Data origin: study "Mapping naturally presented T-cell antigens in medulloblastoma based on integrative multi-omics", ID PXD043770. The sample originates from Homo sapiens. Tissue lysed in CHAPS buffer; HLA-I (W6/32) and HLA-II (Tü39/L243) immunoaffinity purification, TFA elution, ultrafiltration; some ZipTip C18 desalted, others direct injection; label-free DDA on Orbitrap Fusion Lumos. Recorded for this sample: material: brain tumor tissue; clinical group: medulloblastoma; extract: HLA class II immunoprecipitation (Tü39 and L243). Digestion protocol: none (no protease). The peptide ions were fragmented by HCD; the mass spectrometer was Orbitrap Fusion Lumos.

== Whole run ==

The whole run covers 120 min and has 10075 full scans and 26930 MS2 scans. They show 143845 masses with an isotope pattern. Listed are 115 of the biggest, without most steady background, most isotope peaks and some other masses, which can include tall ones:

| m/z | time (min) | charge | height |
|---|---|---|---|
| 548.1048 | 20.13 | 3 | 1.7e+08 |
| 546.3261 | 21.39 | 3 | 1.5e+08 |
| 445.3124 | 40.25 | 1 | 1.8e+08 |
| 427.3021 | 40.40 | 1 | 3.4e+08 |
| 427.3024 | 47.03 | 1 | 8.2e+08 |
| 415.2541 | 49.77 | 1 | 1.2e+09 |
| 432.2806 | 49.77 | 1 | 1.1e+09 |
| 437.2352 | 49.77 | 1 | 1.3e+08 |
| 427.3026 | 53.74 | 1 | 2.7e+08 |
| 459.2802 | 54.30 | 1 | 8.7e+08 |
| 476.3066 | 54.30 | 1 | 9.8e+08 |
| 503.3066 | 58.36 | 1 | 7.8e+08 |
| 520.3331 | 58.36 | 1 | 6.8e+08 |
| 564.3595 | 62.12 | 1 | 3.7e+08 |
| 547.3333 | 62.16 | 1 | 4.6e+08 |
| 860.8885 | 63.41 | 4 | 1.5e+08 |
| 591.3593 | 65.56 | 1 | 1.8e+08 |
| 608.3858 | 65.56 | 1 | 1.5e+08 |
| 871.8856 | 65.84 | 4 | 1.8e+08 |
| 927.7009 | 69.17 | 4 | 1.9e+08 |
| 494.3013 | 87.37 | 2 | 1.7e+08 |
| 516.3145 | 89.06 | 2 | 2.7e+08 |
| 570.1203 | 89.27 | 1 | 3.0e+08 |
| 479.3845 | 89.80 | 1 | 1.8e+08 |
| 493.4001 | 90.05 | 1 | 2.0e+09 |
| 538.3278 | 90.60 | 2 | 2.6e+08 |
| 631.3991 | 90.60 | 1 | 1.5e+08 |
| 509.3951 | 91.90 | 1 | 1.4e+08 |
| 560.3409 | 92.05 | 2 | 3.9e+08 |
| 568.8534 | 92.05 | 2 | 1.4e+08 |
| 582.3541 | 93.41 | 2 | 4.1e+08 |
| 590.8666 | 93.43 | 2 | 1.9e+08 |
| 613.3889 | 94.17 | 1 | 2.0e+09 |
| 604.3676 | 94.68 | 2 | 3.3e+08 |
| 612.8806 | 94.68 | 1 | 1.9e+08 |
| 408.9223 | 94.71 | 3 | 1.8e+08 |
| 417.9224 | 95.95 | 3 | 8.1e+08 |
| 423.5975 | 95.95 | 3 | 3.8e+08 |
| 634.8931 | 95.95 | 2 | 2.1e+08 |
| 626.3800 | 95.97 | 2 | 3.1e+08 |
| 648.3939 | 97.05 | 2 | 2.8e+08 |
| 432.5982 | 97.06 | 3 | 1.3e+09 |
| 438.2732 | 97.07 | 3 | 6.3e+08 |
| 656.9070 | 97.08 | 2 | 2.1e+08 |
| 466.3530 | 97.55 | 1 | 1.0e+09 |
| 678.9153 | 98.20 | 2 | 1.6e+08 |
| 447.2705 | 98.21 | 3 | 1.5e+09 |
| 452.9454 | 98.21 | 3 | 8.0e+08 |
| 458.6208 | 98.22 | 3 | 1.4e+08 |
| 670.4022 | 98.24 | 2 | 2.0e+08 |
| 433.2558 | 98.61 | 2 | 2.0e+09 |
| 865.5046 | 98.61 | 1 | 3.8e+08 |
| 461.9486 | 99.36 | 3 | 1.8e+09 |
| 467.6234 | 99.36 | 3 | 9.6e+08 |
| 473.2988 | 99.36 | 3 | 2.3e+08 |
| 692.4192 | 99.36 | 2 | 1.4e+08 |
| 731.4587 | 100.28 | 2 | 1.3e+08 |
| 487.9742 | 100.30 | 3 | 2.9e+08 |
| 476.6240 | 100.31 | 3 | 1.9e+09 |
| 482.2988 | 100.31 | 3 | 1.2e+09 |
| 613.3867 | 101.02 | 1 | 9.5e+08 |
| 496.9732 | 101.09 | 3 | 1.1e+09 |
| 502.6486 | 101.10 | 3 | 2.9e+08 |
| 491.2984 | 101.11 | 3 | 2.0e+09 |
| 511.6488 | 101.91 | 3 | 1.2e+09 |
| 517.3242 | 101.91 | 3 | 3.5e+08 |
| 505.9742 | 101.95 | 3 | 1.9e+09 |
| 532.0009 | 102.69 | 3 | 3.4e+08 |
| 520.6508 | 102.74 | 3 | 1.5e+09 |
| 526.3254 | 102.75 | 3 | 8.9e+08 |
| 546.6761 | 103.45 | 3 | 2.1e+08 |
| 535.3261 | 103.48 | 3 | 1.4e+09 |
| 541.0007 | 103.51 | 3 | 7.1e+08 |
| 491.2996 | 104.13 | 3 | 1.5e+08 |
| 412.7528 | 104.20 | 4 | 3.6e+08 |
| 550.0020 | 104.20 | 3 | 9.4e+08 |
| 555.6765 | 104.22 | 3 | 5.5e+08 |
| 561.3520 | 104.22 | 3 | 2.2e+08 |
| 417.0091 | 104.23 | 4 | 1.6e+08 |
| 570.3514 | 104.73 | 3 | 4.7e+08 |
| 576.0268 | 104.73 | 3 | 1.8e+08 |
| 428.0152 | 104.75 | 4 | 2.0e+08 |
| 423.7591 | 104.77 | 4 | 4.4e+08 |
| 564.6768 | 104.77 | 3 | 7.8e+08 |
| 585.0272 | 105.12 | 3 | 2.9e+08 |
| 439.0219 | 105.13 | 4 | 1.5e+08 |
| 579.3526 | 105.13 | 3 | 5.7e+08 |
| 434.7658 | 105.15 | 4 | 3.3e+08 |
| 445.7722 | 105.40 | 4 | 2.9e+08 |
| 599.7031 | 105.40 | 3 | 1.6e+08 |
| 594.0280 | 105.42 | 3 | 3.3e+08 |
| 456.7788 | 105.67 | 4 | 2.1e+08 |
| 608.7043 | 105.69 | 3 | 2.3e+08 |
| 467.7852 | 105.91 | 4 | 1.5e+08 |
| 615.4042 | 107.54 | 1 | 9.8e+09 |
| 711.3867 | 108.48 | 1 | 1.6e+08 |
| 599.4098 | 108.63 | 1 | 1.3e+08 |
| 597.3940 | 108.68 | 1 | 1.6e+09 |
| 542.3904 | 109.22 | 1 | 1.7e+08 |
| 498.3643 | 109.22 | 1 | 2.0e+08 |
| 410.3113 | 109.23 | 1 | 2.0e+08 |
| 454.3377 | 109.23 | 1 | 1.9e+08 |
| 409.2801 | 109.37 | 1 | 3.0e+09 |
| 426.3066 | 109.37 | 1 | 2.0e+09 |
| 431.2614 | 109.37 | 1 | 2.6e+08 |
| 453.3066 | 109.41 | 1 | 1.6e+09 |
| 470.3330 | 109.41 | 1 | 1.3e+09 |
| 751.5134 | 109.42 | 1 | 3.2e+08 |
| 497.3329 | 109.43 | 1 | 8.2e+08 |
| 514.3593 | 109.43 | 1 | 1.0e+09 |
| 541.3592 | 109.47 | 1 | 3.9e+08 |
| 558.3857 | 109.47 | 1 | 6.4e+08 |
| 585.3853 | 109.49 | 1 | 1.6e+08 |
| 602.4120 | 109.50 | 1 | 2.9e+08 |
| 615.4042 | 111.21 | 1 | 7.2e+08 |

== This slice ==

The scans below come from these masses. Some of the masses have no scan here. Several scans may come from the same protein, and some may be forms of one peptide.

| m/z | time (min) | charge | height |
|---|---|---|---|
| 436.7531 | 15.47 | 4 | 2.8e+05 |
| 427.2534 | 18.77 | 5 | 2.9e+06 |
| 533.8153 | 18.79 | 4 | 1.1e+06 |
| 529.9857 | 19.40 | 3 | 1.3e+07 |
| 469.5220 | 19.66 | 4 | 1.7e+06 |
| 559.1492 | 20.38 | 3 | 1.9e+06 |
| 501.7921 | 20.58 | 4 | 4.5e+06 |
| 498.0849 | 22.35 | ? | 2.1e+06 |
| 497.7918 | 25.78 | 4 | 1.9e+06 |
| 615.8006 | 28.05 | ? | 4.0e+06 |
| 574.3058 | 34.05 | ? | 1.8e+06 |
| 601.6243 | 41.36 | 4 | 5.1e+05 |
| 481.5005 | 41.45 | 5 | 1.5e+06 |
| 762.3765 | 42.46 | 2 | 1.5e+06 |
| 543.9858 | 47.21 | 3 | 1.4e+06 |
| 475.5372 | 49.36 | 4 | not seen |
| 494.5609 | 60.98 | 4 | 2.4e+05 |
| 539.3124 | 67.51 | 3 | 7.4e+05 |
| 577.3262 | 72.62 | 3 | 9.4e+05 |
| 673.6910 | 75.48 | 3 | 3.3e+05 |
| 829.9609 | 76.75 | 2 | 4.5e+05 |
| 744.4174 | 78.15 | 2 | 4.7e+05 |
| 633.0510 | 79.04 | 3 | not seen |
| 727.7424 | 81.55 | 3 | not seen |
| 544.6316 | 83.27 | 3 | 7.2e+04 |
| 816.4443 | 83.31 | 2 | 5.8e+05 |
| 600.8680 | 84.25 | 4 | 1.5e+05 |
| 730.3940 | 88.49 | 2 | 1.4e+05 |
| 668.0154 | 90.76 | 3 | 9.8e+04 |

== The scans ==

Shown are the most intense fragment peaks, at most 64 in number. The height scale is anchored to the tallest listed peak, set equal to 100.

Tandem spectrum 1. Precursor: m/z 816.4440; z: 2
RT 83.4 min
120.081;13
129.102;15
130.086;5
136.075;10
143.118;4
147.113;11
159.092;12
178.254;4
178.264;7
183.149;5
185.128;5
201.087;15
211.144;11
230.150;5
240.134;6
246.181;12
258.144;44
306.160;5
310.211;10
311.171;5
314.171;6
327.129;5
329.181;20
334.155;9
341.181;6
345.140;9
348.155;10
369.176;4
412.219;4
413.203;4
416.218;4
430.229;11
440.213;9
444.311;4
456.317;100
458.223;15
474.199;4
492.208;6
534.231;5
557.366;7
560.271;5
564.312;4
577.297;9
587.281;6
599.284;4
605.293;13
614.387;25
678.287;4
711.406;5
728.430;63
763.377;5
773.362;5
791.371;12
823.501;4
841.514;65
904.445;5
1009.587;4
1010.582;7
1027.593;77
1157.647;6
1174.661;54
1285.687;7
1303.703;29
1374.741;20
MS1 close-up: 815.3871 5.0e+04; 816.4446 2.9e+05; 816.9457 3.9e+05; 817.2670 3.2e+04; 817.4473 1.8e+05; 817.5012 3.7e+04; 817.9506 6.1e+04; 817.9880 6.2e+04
What each peak is: 147.11 (y1 +K), 246.18 (y2 +V), 456.32 (y4 +PL), 557.37 (y5 +T), 614.39 (y6 +G), 728.43 (y7 +N), 841.51 (y8 +I), 1027.59 (y9 +W), 1174.66 (y10 +F), 1303.70 (y11 +E), 1374.74 (y12 +A), 258.14 (b3 +SGI), 329.18 (b4 +A), 458.22 (b5 +E), 605.29 (b6 +F), 791.37 (b7 +W), 129.10 (y1-H2O), 130.09 (y1-NH3), 711.41 (y7-NH3), 823.50 (y8-H2O), 1009.59 (y9-H2O), 1285.69 (y11-H2O), 240.13 (b3-H2O), 311.17 (b4-H2O), 440.21 (b5-H2O), 587.28 (b6-H2O), 773.36 (b7-H2O), 230.15 (a3), 430.23 (a5), 577.30 (a6), 763.38 (a7), 183.15 (internal PL-CO), 185.13 (internal IA), 201.09 (internal AE), 211.14 (internal PL), 306.16 (internal FW-CO), 310.21 (internal PLV), 314.17 (internal IAE), 334.16 (internal FW), 348.16 (internal AEF), 534.23 (internal AEFW), 120.08 (imm(F)), 159.09 (imm(W))
Ranking:
#1 SGIAEFWINGTPLVK	99%

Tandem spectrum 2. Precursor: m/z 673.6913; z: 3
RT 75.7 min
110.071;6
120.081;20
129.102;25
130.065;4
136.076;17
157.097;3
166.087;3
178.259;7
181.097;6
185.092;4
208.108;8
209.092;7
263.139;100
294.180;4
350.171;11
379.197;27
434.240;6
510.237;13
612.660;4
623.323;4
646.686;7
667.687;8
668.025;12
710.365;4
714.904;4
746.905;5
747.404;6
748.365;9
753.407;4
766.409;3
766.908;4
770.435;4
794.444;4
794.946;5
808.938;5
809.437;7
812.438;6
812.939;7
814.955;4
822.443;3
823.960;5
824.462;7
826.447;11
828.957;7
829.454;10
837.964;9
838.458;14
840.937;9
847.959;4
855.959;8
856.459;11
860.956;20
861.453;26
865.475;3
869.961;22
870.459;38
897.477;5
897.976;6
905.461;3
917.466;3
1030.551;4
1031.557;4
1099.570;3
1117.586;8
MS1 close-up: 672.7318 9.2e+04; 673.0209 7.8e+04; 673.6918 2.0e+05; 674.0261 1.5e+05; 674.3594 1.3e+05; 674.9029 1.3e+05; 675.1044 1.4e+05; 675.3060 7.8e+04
What each peak is: 166.09 (y1 +F), 263.14 (y2 +P), 350.17 (y3 +S), 748.37 (y7), 746.91 (y13++), 840.94 (y15++ +GM), 897.48 (y16++ +L), 714.90 (y13-CH4SO++), 808.94 (y15-CH4SO++), 865.48 (y16-CH4SO++), 208.11 (b2-H2O), 209.09 (b2-NH3), 379.20 (b4-NH3), 510.24 (b5-NH3), 623.32 (b6-NH3), 710.37 (b7-NH3), 753.41 (b14-NH3++), 826.45 (b15-H2O++), 869.96 (b16-H2O++), 870.46 (b16-NH3++), 667.69 (p-H2O+++), 668.03 (p-NH3+++), 157.10 (internal SP-CO), 185.09 (internal SP), 120.08 (imm(F)), 747.40 (y13++ iso1), 809.44 (y15-CH4SO++ iso1), 897.98 (y16++ iso1)
Ranking:
#1 QPLGMISLM(ox)KRPPGFSPF	90%

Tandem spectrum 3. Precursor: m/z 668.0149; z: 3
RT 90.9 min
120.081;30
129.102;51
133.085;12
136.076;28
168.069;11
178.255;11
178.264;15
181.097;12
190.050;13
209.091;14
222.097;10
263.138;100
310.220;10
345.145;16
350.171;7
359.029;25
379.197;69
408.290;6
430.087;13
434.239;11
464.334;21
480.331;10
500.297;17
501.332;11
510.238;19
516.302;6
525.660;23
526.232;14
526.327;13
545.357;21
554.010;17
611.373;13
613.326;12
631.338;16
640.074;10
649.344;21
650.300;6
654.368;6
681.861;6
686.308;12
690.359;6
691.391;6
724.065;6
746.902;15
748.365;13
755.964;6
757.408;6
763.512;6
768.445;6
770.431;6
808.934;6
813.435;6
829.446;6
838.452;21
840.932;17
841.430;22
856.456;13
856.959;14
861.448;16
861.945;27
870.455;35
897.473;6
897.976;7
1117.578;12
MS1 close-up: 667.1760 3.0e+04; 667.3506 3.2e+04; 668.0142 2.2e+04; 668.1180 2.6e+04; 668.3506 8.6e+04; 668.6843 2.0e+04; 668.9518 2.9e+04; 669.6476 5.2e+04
Relative to scan 2, the neutral mass is about 17.03 Da lighter. Recurring here: scan 2's y2, y3, y7, y13++, y15++ and y16++.
What each peak is: 263.14 (y2 +PF), 350.17 (y3 +S), 748.37 (y7), 690.36 (y12++), 746.90 (y13++ +I), 840.93 (y15++ +GM), 897.47 (y16++ +L), 209.09 (b2 +(pyro)-QP), 379.20 (b4 +LG), 510.24 (b5 +M), 870.46 (b16++), 808.93 (y15-CH4SO++), 861.45 (b16-H2O++), 861.95 (b16-NH3++), 181.10 (a2), 120.08 (imm(F)), 841.43 (y15++ iso1), 897.98 (y16++ iso1)
Ranking:
#1 (pyro)-QPLGMISLM(ox)KRPPGFSPF	90%

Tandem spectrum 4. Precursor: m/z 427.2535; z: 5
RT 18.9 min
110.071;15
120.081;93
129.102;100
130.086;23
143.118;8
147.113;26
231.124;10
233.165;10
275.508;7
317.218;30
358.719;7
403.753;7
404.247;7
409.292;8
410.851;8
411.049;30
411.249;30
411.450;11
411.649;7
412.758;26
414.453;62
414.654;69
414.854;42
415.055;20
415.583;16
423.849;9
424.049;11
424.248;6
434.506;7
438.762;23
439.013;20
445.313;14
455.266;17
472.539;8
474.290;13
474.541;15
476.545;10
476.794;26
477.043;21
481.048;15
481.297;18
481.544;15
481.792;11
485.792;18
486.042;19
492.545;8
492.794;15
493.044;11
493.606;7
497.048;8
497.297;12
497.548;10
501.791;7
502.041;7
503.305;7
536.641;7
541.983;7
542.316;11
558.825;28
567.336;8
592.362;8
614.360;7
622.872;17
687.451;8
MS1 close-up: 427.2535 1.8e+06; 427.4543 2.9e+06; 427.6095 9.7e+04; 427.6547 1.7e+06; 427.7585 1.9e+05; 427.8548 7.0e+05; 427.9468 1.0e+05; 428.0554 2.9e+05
What each peak is: 147.11 (y1 +K), 317.22 (y3 +GL), 445.31 (y4 +K), 687.45 (y6 +NK), 412.76 (y7++ +H), 275.51 (y7+++), 129.10 (y1-H2O), 130.09 (y1-NH3), 404.25 (y7-NH3++), 233.17 (a2), 414.45 (p-CH4SO^5), 423.85 (p-NH3^5), 503.31 (internal RFAK), 110.07 (imm(H)), 120.08 (imm(F)), 414.65 (p-CH4SO^5 iso1), 414.85 (p-CH4SO^5 iso2), 415.06 (p-CH4SO^5 iso3), 424.05 (p-NH3^5 iso1), 424.25 (p-NH3^5 iso2)
Ranking:
#1 FLRNM(ox)RFAKKHNKKGLK	90%

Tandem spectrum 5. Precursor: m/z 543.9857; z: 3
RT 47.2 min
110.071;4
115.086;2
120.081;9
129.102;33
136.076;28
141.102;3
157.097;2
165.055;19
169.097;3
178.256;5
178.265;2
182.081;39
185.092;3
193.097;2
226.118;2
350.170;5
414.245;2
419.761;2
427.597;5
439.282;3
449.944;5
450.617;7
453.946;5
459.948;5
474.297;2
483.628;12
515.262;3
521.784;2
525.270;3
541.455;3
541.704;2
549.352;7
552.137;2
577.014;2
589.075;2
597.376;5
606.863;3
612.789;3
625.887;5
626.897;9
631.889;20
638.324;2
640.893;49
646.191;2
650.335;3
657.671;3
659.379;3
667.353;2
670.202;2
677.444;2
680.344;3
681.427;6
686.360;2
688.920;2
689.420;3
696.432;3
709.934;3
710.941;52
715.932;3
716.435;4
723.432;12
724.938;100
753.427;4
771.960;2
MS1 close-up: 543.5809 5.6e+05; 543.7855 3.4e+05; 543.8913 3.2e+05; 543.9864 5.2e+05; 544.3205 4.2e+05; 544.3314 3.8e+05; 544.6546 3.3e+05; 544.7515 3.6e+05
What each peak is: 182.08 (y1 +Y), 350.17 (y3 +PA), 659.38 (y12++), 723.43 (y13++ +K), 771.96 (y14++ +P), 185.09 (b2 +SP), 157.10 (b3++ +K), 597.38 (b11++), 640.89 (b12++ +S), 689.42 (b13++ +P), 724.94 (b14++ +A), 631.89 (b12-H2O++), 715.93 (b14-H2O++), 141.10 (internal PA-CO), 169.10 (internal PA), 414.25 (internal RGLS), 136.08 (imm(Y)), 716.44 (b14-H2O++ iso1)
Ranking:
#1 SPKLRTLARGLSPAY	99%

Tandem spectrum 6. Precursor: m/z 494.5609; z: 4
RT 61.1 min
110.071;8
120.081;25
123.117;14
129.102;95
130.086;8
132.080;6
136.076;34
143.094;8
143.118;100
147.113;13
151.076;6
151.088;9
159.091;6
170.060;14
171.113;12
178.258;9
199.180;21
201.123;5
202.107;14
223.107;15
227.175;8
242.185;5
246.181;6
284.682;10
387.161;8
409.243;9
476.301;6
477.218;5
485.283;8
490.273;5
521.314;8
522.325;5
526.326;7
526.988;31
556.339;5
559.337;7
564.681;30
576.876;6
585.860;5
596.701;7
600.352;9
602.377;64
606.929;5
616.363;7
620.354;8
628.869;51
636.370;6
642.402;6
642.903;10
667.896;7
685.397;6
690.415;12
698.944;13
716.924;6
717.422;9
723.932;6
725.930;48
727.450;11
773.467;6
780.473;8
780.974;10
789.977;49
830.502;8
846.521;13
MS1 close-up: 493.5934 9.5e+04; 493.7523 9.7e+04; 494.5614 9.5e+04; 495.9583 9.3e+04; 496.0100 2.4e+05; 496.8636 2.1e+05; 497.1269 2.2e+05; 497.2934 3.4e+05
What each peak is: 147.11 (y1 +K), 246.18 (y2 +V), 409.24 (y3 +Y), 522.33 (y4 +I), 636.37 (y5 +N), 690.42 (y11++), 725.93 (y12++ +A), 789.98 (y13++ +K), 526.99 (y13+++), 846.52 (y14++ +L), 564.68 (y14+++), 602.38 (y15+++ +I), 171.11 (b2 +GI), 727.45 (b13++), 129.10 (y1-H2O), 130.09 (y1-NH3), 717.42 (y12-NH3++), 143.12 (a2), 199.18 (internal II-CO), 227.18 (internal II), 242.19 (internal LK), 120.08 (imm(F)), 136.08 (imm(Y))
Ranking:
#1 GIILKAAKRFQINIYVK	99%

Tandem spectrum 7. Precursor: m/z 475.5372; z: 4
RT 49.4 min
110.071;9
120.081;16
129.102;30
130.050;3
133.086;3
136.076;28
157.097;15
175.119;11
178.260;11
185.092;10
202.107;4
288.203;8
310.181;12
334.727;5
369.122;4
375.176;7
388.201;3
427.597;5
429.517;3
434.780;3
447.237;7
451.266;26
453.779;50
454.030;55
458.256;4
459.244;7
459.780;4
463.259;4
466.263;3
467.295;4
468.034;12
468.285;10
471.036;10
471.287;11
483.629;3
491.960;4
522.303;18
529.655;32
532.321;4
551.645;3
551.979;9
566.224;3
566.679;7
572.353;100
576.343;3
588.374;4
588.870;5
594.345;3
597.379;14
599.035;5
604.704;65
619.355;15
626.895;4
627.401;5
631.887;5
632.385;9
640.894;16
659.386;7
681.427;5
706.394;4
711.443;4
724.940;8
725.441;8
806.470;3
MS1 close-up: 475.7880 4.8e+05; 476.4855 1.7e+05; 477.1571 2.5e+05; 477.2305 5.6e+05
Relative to scan 5, the neutral mass is about 269.18 Da heavier. Shared peaks include that scan's b2, b3++, b11++, b12++ and b14++. Shifted by that mass: that scan's y1 to 451.27 (y3 here), y3 to 619.36 (y5 here).
What each peak is: 175.12 (y1 +R), 288.20 (y2 +L), 451.27 (y3 +Y), 522.30 (y4 +A), 619.36 (y5 +P), 310.18 (y5++), 706.39 (y6 +S), 659.39 (y12++), 491.96 (y13+++ +R), 529.66 (y14+++ +L), 572.35 (y15+++ +K), 429.52 (y15++++), 604.70 (y16+++ +P), 453.78 (y16++++), 185.09 (b2 +SP), 157.10 (b3++ +K), 597.38 (b11++), 640.89 (b12++ +S), 427.60 (b12+++), 724.94 (b14++ +PA), 483.63 (b14+++), 806.47 (b15++ +Y), 532.32 (b10-NH3++), 588.37 (b11-H2O++), 588.87 (b11-NH3++), 631.89 (b12-H2O++), 632.39 (b12-NH3++), 471.04 (p-H2O++++), 136.08 (imm(Y)), 454.03 (y16++++ iso1), 471.29 (p-H2O++++ iso1), 725.44 (b14++ iso1)
Ranking:
#1 SPKLRTLARGLSPAYLR	99%

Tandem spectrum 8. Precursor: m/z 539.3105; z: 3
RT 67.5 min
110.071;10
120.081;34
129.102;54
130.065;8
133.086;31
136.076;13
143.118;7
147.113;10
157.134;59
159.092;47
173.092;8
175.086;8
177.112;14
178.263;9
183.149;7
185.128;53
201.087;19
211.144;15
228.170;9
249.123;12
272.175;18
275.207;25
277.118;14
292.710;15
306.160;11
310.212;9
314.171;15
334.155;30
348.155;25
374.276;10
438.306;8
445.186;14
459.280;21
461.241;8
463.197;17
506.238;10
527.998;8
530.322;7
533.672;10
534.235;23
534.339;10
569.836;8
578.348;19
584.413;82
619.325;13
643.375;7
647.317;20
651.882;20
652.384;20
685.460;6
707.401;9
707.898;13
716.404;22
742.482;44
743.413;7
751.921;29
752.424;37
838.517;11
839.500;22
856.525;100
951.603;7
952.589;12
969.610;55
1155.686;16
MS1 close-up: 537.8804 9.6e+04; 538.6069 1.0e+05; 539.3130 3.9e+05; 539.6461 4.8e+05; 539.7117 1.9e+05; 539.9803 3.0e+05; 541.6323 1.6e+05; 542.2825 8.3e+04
What each peak is: 147.11 (y1 +K), 275.21 (y2 +K), 374.28 (y3 +V), 584.41 (y5 +PL), 292.71 (y5++), 685.46 (y6 +T), 742.48 (y7 +G), 856.53 (y8 +N), 969.61 (y9 +I), 1155.69 (y10 +W), 578.35 (y10++), 651.88 (y11++ +F), 716.40 (y12++ +E), 751.92 (y13++ +A), 185.13 (b2 +IA), 314.17 (b3 +E), 461.24 (b4 +F), 647.32 (b5 +W), 129.10 (y1-H2O), 838.52 (y8-H2O), 839.50 (y8-NH3), 951.60 (y9-H2O), 952.59 (y9-NH3), 569.84 (y10-NH3++), 707.40 (y12-H2O++), 743.41 (y13-NH3++), 157.13 (a2), 619.33 (a5), 173.09 (internal AE-CO), 183.15 (internal PL-CO), 201.09 (internal AE), 211.14 (internal PL), 228.17 (internal VK), 249.12 (internal EF-CO), 277.12 (internal EF), 306.16 (internal FW-CO), 310.21 (internal PLV), 334.16 (internal FW), 348.16 (internal AEF), 438.31 (internal PLVK), 445.19 (internal EFW-H2O), 463.20 (internal EFW), 534.24 (internal AEFW), 120.08 (imm(F)), 159.09 (imm(W)), 652.38 (y11++ iso1), 707.90 (y12-H2O++ iso1), 752.42 (y13++ iso1)
Ranking:
#1 IAEFWINGTPLVKK	99%

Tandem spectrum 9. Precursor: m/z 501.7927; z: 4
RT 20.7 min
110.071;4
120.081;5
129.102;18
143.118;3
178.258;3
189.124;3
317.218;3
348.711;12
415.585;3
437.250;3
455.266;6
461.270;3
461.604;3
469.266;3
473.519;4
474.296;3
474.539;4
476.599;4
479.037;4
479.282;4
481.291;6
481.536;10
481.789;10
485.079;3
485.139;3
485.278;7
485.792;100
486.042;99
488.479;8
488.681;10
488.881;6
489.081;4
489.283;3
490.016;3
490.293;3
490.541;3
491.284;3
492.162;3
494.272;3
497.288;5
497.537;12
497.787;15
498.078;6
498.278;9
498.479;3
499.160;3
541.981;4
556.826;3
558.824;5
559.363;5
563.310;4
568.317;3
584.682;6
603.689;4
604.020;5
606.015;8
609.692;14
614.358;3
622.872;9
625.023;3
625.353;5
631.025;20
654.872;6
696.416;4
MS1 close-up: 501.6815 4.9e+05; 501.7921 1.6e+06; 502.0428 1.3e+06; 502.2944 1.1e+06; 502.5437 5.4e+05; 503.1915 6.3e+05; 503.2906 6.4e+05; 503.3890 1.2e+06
Against scan 4, the neutral mass is about 128.09 Da lighter. Moved by the same mass, divided by the ion's charge: that scan's y3 to 189.12 (y2 here), y4 to 317.22 (y3 here), y6 to 559.36 (y5 here), y7++ to 348.71 (y6++ here).
What each peak is: 189.12 (y2 +GL), 317.22 (y3 +K), 559.36 (y5 +NK), 696.42 (y6 +H), 348.71 (y6++), 654.87 (b10++), 563.31 (b13+++ +HNK), 606.02 (b14+++ +K), 625.02 (b15+++ +G), 485.79 (p-CH4SO++++), 497.29 (p-H2O++++), 497.54 (p-NH3++++), 110.07 (imm(H)), 120.08 (imm(F)), 486.04 (p-CH4SO++++ iso1), 497.79 (p-NH3++++ iso1), 625.35 (b15+++ iso1)
Ranking:
#1 FLRNM(ox)RFAKKHNKKGL	90%

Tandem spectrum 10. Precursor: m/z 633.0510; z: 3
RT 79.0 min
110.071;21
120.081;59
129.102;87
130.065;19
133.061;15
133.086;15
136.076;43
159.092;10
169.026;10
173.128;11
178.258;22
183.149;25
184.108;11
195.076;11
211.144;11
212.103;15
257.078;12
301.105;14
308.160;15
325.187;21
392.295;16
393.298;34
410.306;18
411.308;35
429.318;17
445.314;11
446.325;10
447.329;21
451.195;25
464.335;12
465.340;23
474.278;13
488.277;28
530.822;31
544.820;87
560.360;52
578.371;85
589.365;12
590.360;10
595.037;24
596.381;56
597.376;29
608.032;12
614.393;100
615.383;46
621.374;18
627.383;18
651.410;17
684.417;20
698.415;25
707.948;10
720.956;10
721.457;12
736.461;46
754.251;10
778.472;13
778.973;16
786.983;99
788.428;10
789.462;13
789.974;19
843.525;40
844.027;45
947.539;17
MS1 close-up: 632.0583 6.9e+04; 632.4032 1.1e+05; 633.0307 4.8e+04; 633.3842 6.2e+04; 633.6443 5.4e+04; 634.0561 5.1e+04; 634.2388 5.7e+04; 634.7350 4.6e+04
What each peak is: 133.06 (y1 +N), 947.54 (y8), 474.28 (y8++), 651.41 (y11++ +ILK), 707.95 (y12++ +I), 736.46 (y13++ +G), 786.98 (y14++ +T), 843.53 (y15++ +L), 595.04 (y16+++ +P), 212.10 (b2 +NP), 325.19 (b3 +L), 778.47 (y14-NH3++), 195.08 (b2-NH3), 308.16 (b3-NH3), 184.11 (a2), 120.08 (imm(F)), 778.97 (y14-NH3++ iso1), 844.03 (y15++ iso1)
Ranking:
#1 NPLTGIILKAAKRFQIN	90%

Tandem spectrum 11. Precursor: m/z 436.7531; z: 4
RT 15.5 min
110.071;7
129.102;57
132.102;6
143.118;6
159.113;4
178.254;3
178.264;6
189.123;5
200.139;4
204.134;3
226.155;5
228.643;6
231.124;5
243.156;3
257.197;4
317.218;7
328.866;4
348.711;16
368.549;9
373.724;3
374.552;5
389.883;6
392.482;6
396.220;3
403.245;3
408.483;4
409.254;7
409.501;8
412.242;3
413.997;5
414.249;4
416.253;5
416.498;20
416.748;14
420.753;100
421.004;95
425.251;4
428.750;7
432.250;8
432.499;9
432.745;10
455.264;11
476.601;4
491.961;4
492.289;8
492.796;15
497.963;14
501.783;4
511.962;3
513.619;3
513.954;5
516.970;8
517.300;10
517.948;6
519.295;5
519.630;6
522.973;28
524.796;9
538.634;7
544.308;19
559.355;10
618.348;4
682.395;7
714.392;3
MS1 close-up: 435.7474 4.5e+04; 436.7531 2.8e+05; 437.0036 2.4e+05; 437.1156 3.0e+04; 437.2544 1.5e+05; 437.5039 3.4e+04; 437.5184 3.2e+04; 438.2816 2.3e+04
Against scan 9, this peptide measures about 260.16 Da lighter. Shared peaks include scan 9's y2, y3, y5 and y6++. Shifted by that mass, divided by the ion's charge: that scan's b10++ to 524.80 (b8++ here), b13+++ to 476.60 (b11+++ here), b14+++ to 519.30 (b12+++ here).
What each peak is: 132.10 (y1 +L), 189.12 (y2 +G), 317.22 (y3 +K), 159.11 (y3++), 559.36 (y5 +NK), 348.71 (y6++ +H), 524.80 (b8++), 714.39 (b11++ +HNK), 476.60 (b11+++), 519.30 (b12+++ +K), 243.16 (a2), 420.75 (p-CH4SO++++), 432.25 (p-H2O++++), 432.50 (p-NH3++++), 110.07 (imm(H)), 421.00 (p-CH4SO++++ iso1), 519.63 (b12+++ iso1)
Ranking:
#1 RNM(ox)RFAKKHNKKGL	90%

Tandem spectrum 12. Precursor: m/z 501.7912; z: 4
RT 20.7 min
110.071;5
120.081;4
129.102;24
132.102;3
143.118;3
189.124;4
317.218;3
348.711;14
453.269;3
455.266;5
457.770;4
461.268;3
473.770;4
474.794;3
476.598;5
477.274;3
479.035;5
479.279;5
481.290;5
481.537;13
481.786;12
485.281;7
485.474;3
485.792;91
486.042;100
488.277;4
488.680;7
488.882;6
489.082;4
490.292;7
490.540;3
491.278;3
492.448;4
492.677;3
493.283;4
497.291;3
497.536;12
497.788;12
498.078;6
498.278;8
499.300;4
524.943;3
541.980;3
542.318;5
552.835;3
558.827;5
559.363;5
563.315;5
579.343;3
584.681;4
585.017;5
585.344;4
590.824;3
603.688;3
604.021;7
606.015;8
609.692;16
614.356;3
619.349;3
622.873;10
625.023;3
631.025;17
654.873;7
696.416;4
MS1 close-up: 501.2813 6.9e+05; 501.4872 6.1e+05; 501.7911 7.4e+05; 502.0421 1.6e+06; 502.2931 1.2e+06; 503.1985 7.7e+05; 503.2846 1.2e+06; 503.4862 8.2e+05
Same precursor as scan 9 and at about the same time. Recurring here: scan 9's b10++, b13+++, b14+++, b15+++, y2, y3, y6 and y6++.
What each peak is: 132.10 (y1 +L), 189.12 (y2 +G), 317.22 (y3 +K), 696.42 (y6 +HNK), 348.71 (y6++), 590.82 (b9++), 654.87 (b10++ +K), 563.32 (b13+++ +HNK), 606.02 (b14+++ +K), 625.02 (b15+++ +G), 485.79 (p-CH4SO++++), 497.29 (p-H2O++++), 497.54 (p-NH3++++), 110.07 (imm(H)), 120.08 (imm(F)), 486.04 (p-CH4SO++++ iso1), 497.79 (p-NH3++++ iso1)
Ranking:
#1 FLRNM(ox)RFAKKHNKKGL	90%

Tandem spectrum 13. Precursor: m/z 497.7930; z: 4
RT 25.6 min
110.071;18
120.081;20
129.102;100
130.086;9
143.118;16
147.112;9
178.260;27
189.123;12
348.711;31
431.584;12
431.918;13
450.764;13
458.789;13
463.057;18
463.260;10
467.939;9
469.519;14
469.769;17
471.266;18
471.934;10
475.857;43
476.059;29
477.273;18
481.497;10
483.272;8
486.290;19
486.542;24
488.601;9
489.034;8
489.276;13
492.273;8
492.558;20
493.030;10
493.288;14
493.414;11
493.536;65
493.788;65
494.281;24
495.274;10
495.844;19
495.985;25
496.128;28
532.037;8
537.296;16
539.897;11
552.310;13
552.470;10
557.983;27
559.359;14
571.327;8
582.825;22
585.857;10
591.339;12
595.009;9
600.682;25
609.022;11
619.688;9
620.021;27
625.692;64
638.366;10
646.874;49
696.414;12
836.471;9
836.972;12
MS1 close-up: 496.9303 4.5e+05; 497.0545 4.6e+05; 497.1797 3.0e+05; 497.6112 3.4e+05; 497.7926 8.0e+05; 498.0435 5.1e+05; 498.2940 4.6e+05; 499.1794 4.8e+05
Relative to scan 12, the neutral mass is about 15.99 Da lighter. Shared peaks include scan 12's y2, y6 and y6++. Moved by the same mass, divided by the ion's charge: that scan's b9++ to 582.83, b10++ to 646.87, b13+++ to 557.98, b14+++ to 600.68, b15+++ to 619.69.
What each peak is: 189.12 (y2 +GL), 559.36 (y5 +NKK), 696.41 (y6 +H), 348.71 (y6++), 585.86 (y10++), 582.83 (b9++), 646.87 (b10++ +K), 431.58 (b10+++), 477.27 (b11+++ +H), 836.47 (b13++ +NK), 557.98 (b13+++), 600.68 (b14+++ +K), 619.69 (b15+++ +G), 638.37 (b10-NH3++), 493.29 (p-H2O++++), 493.54 (p-NH3++++), 110.07 (imm(H)), 120.08 (imm(F)), 431.92 (b10+++ iso1), 493.79 (p-NH3++++ iso1), 836.97 (b13++ iso1)
Ranking:
#1 FLRNMRFAKKHNKKGL	90%

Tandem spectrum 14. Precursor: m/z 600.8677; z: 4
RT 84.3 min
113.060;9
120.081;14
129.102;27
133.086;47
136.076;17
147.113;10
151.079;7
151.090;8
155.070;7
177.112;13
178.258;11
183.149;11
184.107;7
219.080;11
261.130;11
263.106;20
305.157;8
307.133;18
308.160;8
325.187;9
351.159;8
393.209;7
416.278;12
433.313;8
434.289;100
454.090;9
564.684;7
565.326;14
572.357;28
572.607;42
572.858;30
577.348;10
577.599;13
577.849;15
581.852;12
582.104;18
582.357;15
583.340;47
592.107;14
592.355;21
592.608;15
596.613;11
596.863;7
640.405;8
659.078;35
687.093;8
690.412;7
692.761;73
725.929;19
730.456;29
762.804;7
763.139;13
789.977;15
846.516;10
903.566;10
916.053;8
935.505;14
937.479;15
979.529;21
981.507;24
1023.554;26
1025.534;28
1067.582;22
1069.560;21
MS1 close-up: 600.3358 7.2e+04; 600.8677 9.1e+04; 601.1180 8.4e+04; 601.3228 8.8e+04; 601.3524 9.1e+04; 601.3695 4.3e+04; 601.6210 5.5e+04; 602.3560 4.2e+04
Compared with scan 6, the neutral mass is about 425.23 Da heavier. Recurring here: scan 6's y1, y11++, y12++, y13++, y14++ and y14+++.
What each peak is: 147.11 (y1 +K), 690.41 (y11++), 725.93 (y12++ +A), 789.98 (y13++ +K), 846.52 (y14++ +L), 564.68 (y14+++), 659.08 (y17+++ +GII), 692.76 (y18+++ +T), 730.46 (y19+++ +L), 762.80 (y20+++ +P), 572.36 (y20++++), 325.19 (b3 +NPL), 129.10 (y1-H2O), 308.16 (b3-NH3), 184.11 (a2), 596.61 (p-NH3++++), 120.08 (imm(F)), 136.08 (imm(Y)), 572.61 (y20++++ iso1), 572.86 (y20++++ iso2), 596.86 (p-NH3++++ iso1), 763.14 (y20+++ iso1)
Ranking:
#1 NPLTGIILKAAKRFQINIYVK	90%

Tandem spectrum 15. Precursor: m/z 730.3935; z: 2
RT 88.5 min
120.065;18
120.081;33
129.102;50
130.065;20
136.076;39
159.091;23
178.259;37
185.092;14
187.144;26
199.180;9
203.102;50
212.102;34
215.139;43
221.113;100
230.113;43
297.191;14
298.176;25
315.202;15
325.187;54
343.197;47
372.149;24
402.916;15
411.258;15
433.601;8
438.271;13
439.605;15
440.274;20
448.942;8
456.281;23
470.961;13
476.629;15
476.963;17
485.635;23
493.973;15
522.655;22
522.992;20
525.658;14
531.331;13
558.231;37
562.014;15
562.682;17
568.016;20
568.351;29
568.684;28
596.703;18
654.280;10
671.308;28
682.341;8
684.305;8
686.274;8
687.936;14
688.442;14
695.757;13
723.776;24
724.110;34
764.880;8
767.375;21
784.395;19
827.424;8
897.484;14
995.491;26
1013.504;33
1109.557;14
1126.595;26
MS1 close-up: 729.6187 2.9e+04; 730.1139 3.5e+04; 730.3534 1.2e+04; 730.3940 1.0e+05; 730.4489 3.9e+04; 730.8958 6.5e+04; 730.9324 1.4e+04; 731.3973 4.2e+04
What each peak is: 120.07 (y1 +T), 221.11 (y2 +T), 230.11 (b3 +GAT), 343.20 (b4 +L), 456.28 (b5 +I), 827.42 (b8 +NEQ), 1013.50 (b9 +W), 1126.60 (b10 +L), 203.10 (y2-H2O), 212.10 (b3-H2O), 325.19 (b4-H2O), 438.27 (b5-H2O), 682.34 (b7-NH3), 995.49 (b9-H2O), 1109.56 (b10-NH3), 315.20 (a4), 372.15 (internal NEQ), 558.23 (internal NEQW), 159.09 (imm(W))
Ranking:
#1 GATLINEQWLLTT	99%

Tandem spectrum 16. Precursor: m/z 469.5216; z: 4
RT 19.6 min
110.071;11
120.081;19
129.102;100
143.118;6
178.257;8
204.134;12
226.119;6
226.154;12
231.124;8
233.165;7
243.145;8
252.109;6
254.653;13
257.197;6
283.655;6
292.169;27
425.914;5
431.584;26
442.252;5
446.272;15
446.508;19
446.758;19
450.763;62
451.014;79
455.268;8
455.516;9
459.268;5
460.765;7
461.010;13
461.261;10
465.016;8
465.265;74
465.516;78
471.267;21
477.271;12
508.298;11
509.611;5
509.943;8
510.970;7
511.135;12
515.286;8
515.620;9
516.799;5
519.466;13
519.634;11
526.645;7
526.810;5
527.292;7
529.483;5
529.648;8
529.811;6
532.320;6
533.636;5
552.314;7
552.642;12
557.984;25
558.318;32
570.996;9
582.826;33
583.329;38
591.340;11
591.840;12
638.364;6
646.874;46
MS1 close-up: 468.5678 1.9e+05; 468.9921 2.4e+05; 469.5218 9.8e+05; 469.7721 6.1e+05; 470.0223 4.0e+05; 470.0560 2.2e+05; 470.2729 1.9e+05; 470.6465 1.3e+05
Relative to scan 13, this peptide measures about 113.09 Da lighter. Recurring here: scan 13's b9++, b10++, b10+++, b11+++ and b13+++. Shifted by that mass, divided by the ion's charge: scan 13's y5 to 446.27 (y4 here), y6 to 583.33 (y5 here), y6++ to 292.17 (y5++ here).
What each peak is: 204.13 (y2 +KG), 446.27 (y4 +NK), 583.33 (y5 +H), 292.17 (y5++), 582.83 (b9++), 646.87 (b10++ +K), 431.58 (b10+++), 477.27 (b11+++ +H), 515.29 (b12+++ +N), 557.98 (b13+++ +K), 283.66 (y5-NH3++), 638.36 (b10-NH3++), 233.17 (a2), 465.02 (p-H2O++++), 465.27 (p-NH3++++), 508.30 (internal KKHN), 110.07 (imm(H)), 120.08 (imm(F)), 465.52 (p-NH3++++ iso1), 515.62 (b12+++ iso1), 558.32 (b13+++ iso1)
Ranking:
#1 FLRNMRFAKKHNKKG	90%

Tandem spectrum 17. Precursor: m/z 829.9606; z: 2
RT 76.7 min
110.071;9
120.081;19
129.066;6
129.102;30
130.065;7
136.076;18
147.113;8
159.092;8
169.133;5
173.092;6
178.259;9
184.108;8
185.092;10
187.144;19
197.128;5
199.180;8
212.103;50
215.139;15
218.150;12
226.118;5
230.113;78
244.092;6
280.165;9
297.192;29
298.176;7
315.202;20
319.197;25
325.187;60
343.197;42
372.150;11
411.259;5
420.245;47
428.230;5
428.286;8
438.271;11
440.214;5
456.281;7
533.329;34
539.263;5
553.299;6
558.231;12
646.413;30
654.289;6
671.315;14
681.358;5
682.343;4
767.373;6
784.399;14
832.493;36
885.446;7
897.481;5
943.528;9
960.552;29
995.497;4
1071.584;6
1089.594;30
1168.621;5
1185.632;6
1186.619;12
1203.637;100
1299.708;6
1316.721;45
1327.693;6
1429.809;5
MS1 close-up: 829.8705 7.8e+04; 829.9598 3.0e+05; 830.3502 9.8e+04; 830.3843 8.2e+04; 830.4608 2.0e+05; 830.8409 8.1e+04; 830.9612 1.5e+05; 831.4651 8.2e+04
Against scan 15, the neutral mass is about 199.13 Da heavier. The peaks in common include scan 15's b3, b4 and b5. Shifted by that mass: scan 15's y1 to 319.20 (y3 here), y2 to 420.25 (y4 here).
What each peak is: 147.11 (y1 +K), 218.15 (y2 +A), 319.20 (y3 +T), 420.25 (y4 +T), 533.33 (y5 +L), 646.41 (y6 +L), 832.49 (y7 +W), 960.55 (y8 +Q), 1089.59 (y9 +E), 1203.64 (y10 +N), 1316.72 (y11 +I), 1429.81 (y12 +L), 129.07 (b2 +GA), 230.11 (b3 +T), 343.20 (b4 +L), 456.28 (b5 +I), 129.10 (y1-H2O), 943.53 (y8-NH3), 1071.58 (y9-H2O), 1185.63 (y10-H2O), 1186.62 (y10-NH3), 212.10 (b3-H2O), 325.19 (b4-H2O), 438.27 (b5-H2O), 553.30 (b6-NH3), 681.36 (b7-H2O), 682.34 (b7-NH3), 995.50 (b9-H2O), 315.20 (a4), 428.29 (a5), 173.09 (internal AT), 187.14 (internal TL-CO), 197.13 (internal TL-H2O), 215.14 (internal TL), 244.09 (internal NE), 372.15 (internal NEQ), 428.23 (internal QWL), 558.23 (internal NEQW), 159.09 (imm(W))
Ranking:
#1 GATLINEQWLLTTAK	99%

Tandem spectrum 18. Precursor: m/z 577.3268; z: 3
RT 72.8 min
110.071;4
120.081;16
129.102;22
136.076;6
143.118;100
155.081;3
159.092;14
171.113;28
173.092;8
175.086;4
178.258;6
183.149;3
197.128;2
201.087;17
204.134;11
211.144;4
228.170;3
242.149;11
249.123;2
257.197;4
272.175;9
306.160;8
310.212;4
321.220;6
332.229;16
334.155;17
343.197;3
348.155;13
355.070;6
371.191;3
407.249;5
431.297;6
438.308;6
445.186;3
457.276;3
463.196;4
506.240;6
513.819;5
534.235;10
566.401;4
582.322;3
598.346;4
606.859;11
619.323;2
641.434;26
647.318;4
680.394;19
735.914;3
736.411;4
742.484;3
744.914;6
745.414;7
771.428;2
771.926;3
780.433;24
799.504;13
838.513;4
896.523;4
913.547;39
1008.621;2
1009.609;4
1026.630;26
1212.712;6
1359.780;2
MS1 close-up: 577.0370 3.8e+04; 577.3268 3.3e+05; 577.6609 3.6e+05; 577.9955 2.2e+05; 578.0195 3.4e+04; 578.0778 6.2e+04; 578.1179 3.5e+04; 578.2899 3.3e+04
What each peak is: 204.13 (y2 +KG), 332.23 (y3 +K), 431.30 (y4 +V), 641.43 (y6 +PL), 321.22 (y6++), 742.48 (y7 +T), 799.50 (y8 +G), 913.55 (y9 +N), 457.28 (y9++), 1026.63 (y10 +I), 513.82 (y10++), 1212.71 (y11 +W), 606.86 (y11++), 1359.78 (y12 +F), 680.39 (y12++), 744.91 (y13++ +E), 780.43 (y14++ +A), 171.11 (b2 +GI), 242.15 (b3 +A), 371.19 (b4 +E), 896.52 (y9-NH3), 1008.62 (y10-H2O), 1009.61 (y10-NH3), 598.35 (y11-NH3++), 735.91 (y13-H2O++), 771.43 (y14-H2O++), 771.93 (y14-NH3++), 143.12 (a2), 343.20 (a4), 173.09 (internal AE-CO), 183.15 (internal PL-CO), 201.09 (internal AE), 211.14 (internal PL), 228.17 (internal VK), 257.20 (internal KK), 306.16 (internal FW-CO), 310.21 (internal PLV), 334.16 (internal FW), 348.16 (internal AEF), 438.31 (internal PLVK), 445.19 (internal EFW-H2O), 463.20 (internal EFW), 534.24 (internal AEFW), 566.40 (internal PLVKK), 120.08 (imm(F)), 159.09 (imm(W)), 736.41 (y13-H2O++ iso1), 745.41 (y13++ iso1)
Ranking:
#1 GIAEFWINGTPLVKKG	99%

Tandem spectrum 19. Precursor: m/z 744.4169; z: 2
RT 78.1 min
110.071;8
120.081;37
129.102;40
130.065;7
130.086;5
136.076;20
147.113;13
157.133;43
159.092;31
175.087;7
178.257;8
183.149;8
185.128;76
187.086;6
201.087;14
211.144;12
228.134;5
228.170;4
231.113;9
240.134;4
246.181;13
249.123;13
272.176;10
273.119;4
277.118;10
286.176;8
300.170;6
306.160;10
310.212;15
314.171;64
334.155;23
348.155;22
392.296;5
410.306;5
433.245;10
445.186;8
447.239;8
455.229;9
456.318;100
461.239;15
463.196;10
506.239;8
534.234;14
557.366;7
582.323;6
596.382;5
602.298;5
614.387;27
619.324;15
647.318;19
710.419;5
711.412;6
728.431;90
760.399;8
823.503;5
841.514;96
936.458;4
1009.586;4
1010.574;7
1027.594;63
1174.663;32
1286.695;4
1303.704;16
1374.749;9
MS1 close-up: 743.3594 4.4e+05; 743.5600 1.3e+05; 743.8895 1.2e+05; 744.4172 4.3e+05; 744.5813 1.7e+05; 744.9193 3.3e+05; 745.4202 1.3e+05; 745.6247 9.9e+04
Compared with scan 8, this peptide measures about 128.09 Da lighter. Recurring here: scan 8's b2, b3, b4, b5 and y1. Shifted by that mass: scan 8's y3 to 246.18 (y2 here), y5 to 456.32 (y4 here), y6 to 557.37 (y5 here), y7 to 614.39 (y6 here), y8 to 728.43 (y7 here).
What each peak is: 147.11 (y1 +K), 246.18 (y2 +V), 456.32 (y4 +PL), 557.37 (y5 +T), 614.39 (y6 +G), 728.43 (y7 +N), 841.51 (y8 +I), 1027.59 (y9 +W), 1174.66 (y10 +F), 1303.70 (y11 +E), 1374.75 (y12 +A), 185.13 (b2 +IA), 314.17 (b3 +E), 461.24 (b4 +F), 647.32 (b5 +W), 760.40 (b6 +I), 129.10 (y1-H2O), 130.09 (y1-NH3), 228.17 (y2-H2O), 596.38 (y6-H2O), 710.42 (y7-H2O), 823.50 (y8-H2O), 1009.59 (y9-H2O), 1010.57 (y9-NH3), 157.13 (a2), 286.18 (a3), 433.25 (a4), 619.32 (a5), 183.15 (internal PL-CO), 201.09 (internal AE), 211.14 (internal PL), 228.13 (internal IN), 249.12 (internal EF-CO), 272.18 (internal WI-CO), 273.12 (internal NGT), 277.12 (internal EF), 300.17 (internal WI), 306.16 (internal FW-CO), 310.21 (internal PLV), 334.16 (internal FW), 348.16 (internal AEF), 445.19 (internal EFW-H2O), 447.24 (internal FWI), 463.20 (internal EFW), 534.23 (internal AEFW), 120.08 (imm(F)), 159.09 (imm(W))
Ranking:
#1 IAEFWINGTPLVK	99%

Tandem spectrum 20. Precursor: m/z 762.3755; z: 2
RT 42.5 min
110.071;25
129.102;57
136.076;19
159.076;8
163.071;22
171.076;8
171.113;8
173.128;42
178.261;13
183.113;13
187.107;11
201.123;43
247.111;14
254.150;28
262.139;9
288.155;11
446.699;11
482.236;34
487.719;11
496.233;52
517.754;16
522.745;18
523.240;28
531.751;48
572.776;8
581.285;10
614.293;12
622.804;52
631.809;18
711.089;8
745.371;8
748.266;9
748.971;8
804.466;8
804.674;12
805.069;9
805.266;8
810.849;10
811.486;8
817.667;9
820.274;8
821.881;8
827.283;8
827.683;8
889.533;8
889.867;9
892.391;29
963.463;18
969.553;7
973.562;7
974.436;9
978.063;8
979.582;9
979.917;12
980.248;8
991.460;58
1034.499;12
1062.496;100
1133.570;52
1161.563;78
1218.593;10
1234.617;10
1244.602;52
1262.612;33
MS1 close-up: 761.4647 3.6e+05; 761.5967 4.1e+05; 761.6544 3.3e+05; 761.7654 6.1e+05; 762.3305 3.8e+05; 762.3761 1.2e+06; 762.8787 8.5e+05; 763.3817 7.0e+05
What each peak is: 163.07 (y2 +SG), 262.14 (y3 +V), 159.08 (b2 +TG), 892.39 (b8), 446.70 (b8++), 991.46 (b9 +V), 496.23 (b9++), 1062.50 (b10 +A), 531.75 (b10++), 1161.56 (b11 +V), 581.29 (b11++), 1262.61 (b12 +T), 631.81 (b12++), 974.44 (b9-NH3), 487.72 (b9-NH3++), 522.75 (b10-H2O++), 523.24 (b10-NH3++), 572.78 (b11-NH3++), 1244.60 (b12-H2O), 622.80 (b12-H2O++), 963.46 (a9), 1034.50 (a10), 1133.57 (a11), 1234.62 (a12), 171.11 (internal VA), 173.13 (internal VT-CO), 183.11 (internal VT-H2O), 187.11 (internal VS), 201.12 (internal VT), 288.16 (internal TVS), 136.08 (imm(Y))
Ranking:
#1 TGENYRGNVAVTVSG	99%

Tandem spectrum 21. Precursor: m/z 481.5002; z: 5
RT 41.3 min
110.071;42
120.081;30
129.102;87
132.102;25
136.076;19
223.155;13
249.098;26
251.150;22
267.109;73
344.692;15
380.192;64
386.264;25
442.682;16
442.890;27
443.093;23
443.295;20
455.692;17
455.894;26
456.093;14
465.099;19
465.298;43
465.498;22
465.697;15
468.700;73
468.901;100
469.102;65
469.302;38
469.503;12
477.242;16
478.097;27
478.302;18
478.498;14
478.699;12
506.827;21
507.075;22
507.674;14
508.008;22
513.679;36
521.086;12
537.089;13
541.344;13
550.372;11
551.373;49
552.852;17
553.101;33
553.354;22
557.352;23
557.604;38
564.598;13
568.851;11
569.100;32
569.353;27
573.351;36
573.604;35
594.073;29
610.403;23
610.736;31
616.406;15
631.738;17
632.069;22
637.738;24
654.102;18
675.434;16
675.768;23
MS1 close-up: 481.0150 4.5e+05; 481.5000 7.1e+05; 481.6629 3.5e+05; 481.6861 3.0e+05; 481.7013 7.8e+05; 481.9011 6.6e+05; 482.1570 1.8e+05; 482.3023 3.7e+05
What each peak is: 132.10 (y1 +L), 386.26 (y6++), 513.68 (y12+++), 551.37 (y13+++ +L), 594.07 (y14+++ +K), 675.43 (y16+++ +PM(ox)), 455.69 (y18^5 +HL), 267.11 (b2 +(ac)-SH), 380.19 (b3 +L), 477.24 (b4 +P), 249.10 (b2-H2O), 468.70 (p-CH4SO^5), 478.10 (p-NH3^5), 110.07 (imm(H)), 455.89 (y18^5 iso1), 456.09 (y18^5 iso2), 468.90 (p-CH4SO^5 iso1), 469.10 (p-CH4SO^5 iso2), 469.30 (p-CH4SO^5 iso3), 478.30 (p-NH3^5 iso1), 478.50 (p-NH3^5 iso2), 478.70 (p-NH3^5 iso3), 675.77 (y16+++ iso1)
Ranking:
#1 (ac)-SHLPM(ox)KLLRKKIEKRNLKL	90%

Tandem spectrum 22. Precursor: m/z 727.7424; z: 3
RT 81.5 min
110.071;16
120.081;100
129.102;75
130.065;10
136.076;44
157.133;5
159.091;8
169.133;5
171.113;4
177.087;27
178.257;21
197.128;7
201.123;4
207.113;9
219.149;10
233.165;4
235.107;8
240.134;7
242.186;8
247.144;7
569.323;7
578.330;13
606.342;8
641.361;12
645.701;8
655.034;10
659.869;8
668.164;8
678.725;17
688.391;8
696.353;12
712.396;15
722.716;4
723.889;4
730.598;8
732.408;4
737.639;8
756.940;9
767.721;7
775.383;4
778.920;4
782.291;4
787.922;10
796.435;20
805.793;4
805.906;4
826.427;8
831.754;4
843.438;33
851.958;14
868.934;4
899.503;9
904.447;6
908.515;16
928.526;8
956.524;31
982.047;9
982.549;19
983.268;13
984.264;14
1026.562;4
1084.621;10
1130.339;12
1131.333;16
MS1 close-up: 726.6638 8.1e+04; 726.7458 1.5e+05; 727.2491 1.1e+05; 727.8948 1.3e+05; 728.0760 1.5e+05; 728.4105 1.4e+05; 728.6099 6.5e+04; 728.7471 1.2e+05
What each peak is: 1026.56 (y8), 641.36 (b5), 712.40 (b6 +A), 843.44 (b7 +M), 956.52 (b8 +L), 1084.62 (b9 +K), 578.33 (b10++ +A), 659.87 (b11++ +Y), 723.89 (b12++ +Q), 787.92 (b13++ +Q), 908.52 (b15++ +KL), 982.05 (b16++ +F), 201.12 (y2-H2O), 569.32 (b10-H2O++), 778.92 (b13-H2O++), 899.50 (b15-H2O++), 928.53 (a8), 207.11 (internal AY-CO), 219.15 (internal FV-CO), 235.11 (internal AY), 242.19 (internal LK), 247.14 (internal FV), 120.08 (imm(F)), 136.08 (imm(Y)), 982.55 (b16++ iso1)
Ranking:
#1 REIIEAMLKAYQQKLFVT	99%

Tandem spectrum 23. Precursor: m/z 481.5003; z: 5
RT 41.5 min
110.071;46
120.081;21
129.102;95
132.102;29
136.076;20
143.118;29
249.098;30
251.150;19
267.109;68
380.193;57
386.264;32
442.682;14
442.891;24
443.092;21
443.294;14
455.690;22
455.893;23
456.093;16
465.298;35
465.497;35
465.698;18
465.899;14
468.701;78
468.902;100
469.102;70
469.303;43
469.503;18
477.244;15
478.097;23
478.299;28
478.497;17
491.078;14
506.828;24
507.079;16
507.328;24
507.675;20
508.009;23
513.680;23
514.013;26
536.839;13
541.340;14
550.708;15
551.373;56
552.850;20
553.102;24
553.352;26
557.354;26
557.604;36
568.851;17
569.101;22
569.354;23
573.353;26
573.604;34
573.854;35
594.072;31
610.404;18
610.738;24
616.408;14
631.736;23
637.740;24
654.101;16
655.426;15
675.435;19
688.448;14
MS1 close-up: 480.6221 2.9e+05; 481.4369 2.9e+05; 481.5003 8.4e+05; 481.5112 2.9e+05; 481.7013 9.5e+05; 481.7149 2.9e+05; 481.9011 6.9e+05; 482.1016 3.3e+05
The same precursor as scan 21 and at about the same time. The peaks in common include that scan's b4, y1, y6++, y12+++, y13+++, y14+++, y16+++ and y18^5.
What each peak is: 132.10 (y1 +L), 386.26 (y6++), 507.33 (y8++ +IE), 513.68 (y12+++), 551.37 (y13+++ +L), 594.07 (y14+++ +K), 675.44 (y16+++ +PM(ox)), 455.69 (y18^5 +HL), 267.11 (b2 +(ac)-SH), 380.19 (b3 +L), 477.24 (b4 +P), 249.10 (b2-H2O), 468.70 (p-CH4SO^5), 478.10 (p-NH3^5), 110.07 (imm(H)), 455.89 (y18^5 iso1), 456.09 (y18^5 iso2), 468.90 (p-CH4SO^5 iso1), 469.10 (p-CH4SO^5 iso2), 469.30 (p-CH4SO^5 iso3), 478.30 (p-NH3^5 iso1), 478.50 (p-NH3^5 iso2), 514.01 (y12+++ iso1)
Ranking:
#1 (ac)-SHLPM(ox)KLLRKKIEKRNLKL	99%

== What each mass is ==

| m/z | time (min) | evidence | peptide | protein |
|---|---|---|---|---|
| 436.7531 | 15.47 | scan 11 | RNM(ox)RFAKKHNKKGL | RPL29 |
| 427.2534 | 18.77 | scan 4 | FLRNM(ox)RFAKKHNKKGLK | RPL29 |
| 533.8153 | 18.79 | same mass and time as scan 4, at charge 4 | FLRNM(ox)RFAKKHNKKGLK | RPL29 |
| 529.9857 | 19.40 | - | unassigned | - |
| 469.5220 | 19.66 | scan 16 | FLRNMRFAKKHNKKG | RPL29 |
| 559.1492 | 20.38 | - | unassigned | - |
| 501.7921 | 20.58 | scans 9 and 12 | FLRNM(ox)RFAKKHNKKGL | RPL29 |
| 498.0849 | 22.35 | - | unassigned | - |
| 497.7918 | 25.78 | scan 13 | FLRNMRFAKKHNKKGL | RPL29 |
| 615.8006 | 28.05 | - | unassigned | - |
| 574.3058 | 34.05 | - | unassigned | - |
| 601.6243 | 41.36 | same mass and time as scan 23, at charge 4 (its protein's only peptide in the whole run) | (ac)-SHLPM(ox)KLLRKKIEKRNLKL | DDX18 (rests on one peptide) |
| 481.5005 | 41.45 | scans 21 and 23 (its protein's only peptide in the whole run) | (ac)-SHLPM(ox)KLLRKKIEKRNLKL | DDX18 (rests on one peptide) |
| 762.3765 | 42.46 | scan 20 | TGENYRGNVAVTVSG | PLG |
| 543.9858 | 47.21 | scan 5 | SPKLRTLARGLSPAY | HPSE |
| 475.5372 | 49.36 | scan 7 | SPKLRTLARGLSPAYLR | HPSE |
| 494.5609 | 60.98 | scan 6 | GIILKAAKRFQINIYVK | SCARB2 |
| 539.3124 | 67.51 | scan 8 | IAEFWINGTPLVKK | APCS |
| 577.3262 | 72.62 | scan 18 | GIAEFWINGTPLVKKG | APCS |
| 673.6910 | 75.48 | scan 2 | QPLGMISLM(ox)KRPPGFSPF | KNG1 |
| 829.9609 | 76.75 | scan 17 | GATLINEQWLLTTAK | HP (or a close relative) |
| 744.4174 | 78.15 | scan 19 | IAEFWINGTPLVK | APCS |
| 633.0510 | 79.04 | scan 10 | NPLTGIILKAAKRFQIN | SCARB2 |
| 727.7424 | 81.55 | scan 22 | REIIEAMLKAYQQKLFVT | SCARB2 |
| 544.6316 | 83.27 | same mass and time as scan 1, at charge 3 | SGIAEFWINGTPLVK | APCS |
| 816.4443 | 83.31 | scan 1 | SGIAEFWINGTPLVK | APCS |
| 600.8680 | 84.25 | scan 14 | NPLTGIILKAAKRFQINIYVK | SCARB2 |
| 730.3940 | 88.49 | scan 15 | GATLINEQWLLTT | HP (or a close relative) |
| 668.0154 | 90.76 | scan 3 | (pyro)-QPLGMISLM(ox)KRPPGFSPF | KNG1 |

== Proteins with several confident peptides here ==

- Scans 1, 8, 18 and 19: 4 peptides of Serum amyloid P-component (APCS, P02743). These scans cover residues 121-137 of its 223 residues.
- Scans 4, 9, 11, 12, 13 and 16: 4 peptides of Large ribosomal subunit protein eL29 (RPL29, P47914). These scans cover residues 39-55 of its 159 residues.
- Scans 5 and 7: 2 peptides of Heparanase (HPSE, Q9Y251). These scans cover residues 77-93 of its 543 residues.
- Scans 6, 10, 14 and 22: 4 peptides of Lysosome membrane protein 2 (SCARB2, Q14108). These scans cover residues 153-170 and 370-390 of its 478 residues.
- Scans 15 and 17: 2 peptides of Haptoglobin (HP, P00738). These scans cover residues 188-202 of its 406 residues. Each could also come from a close relative.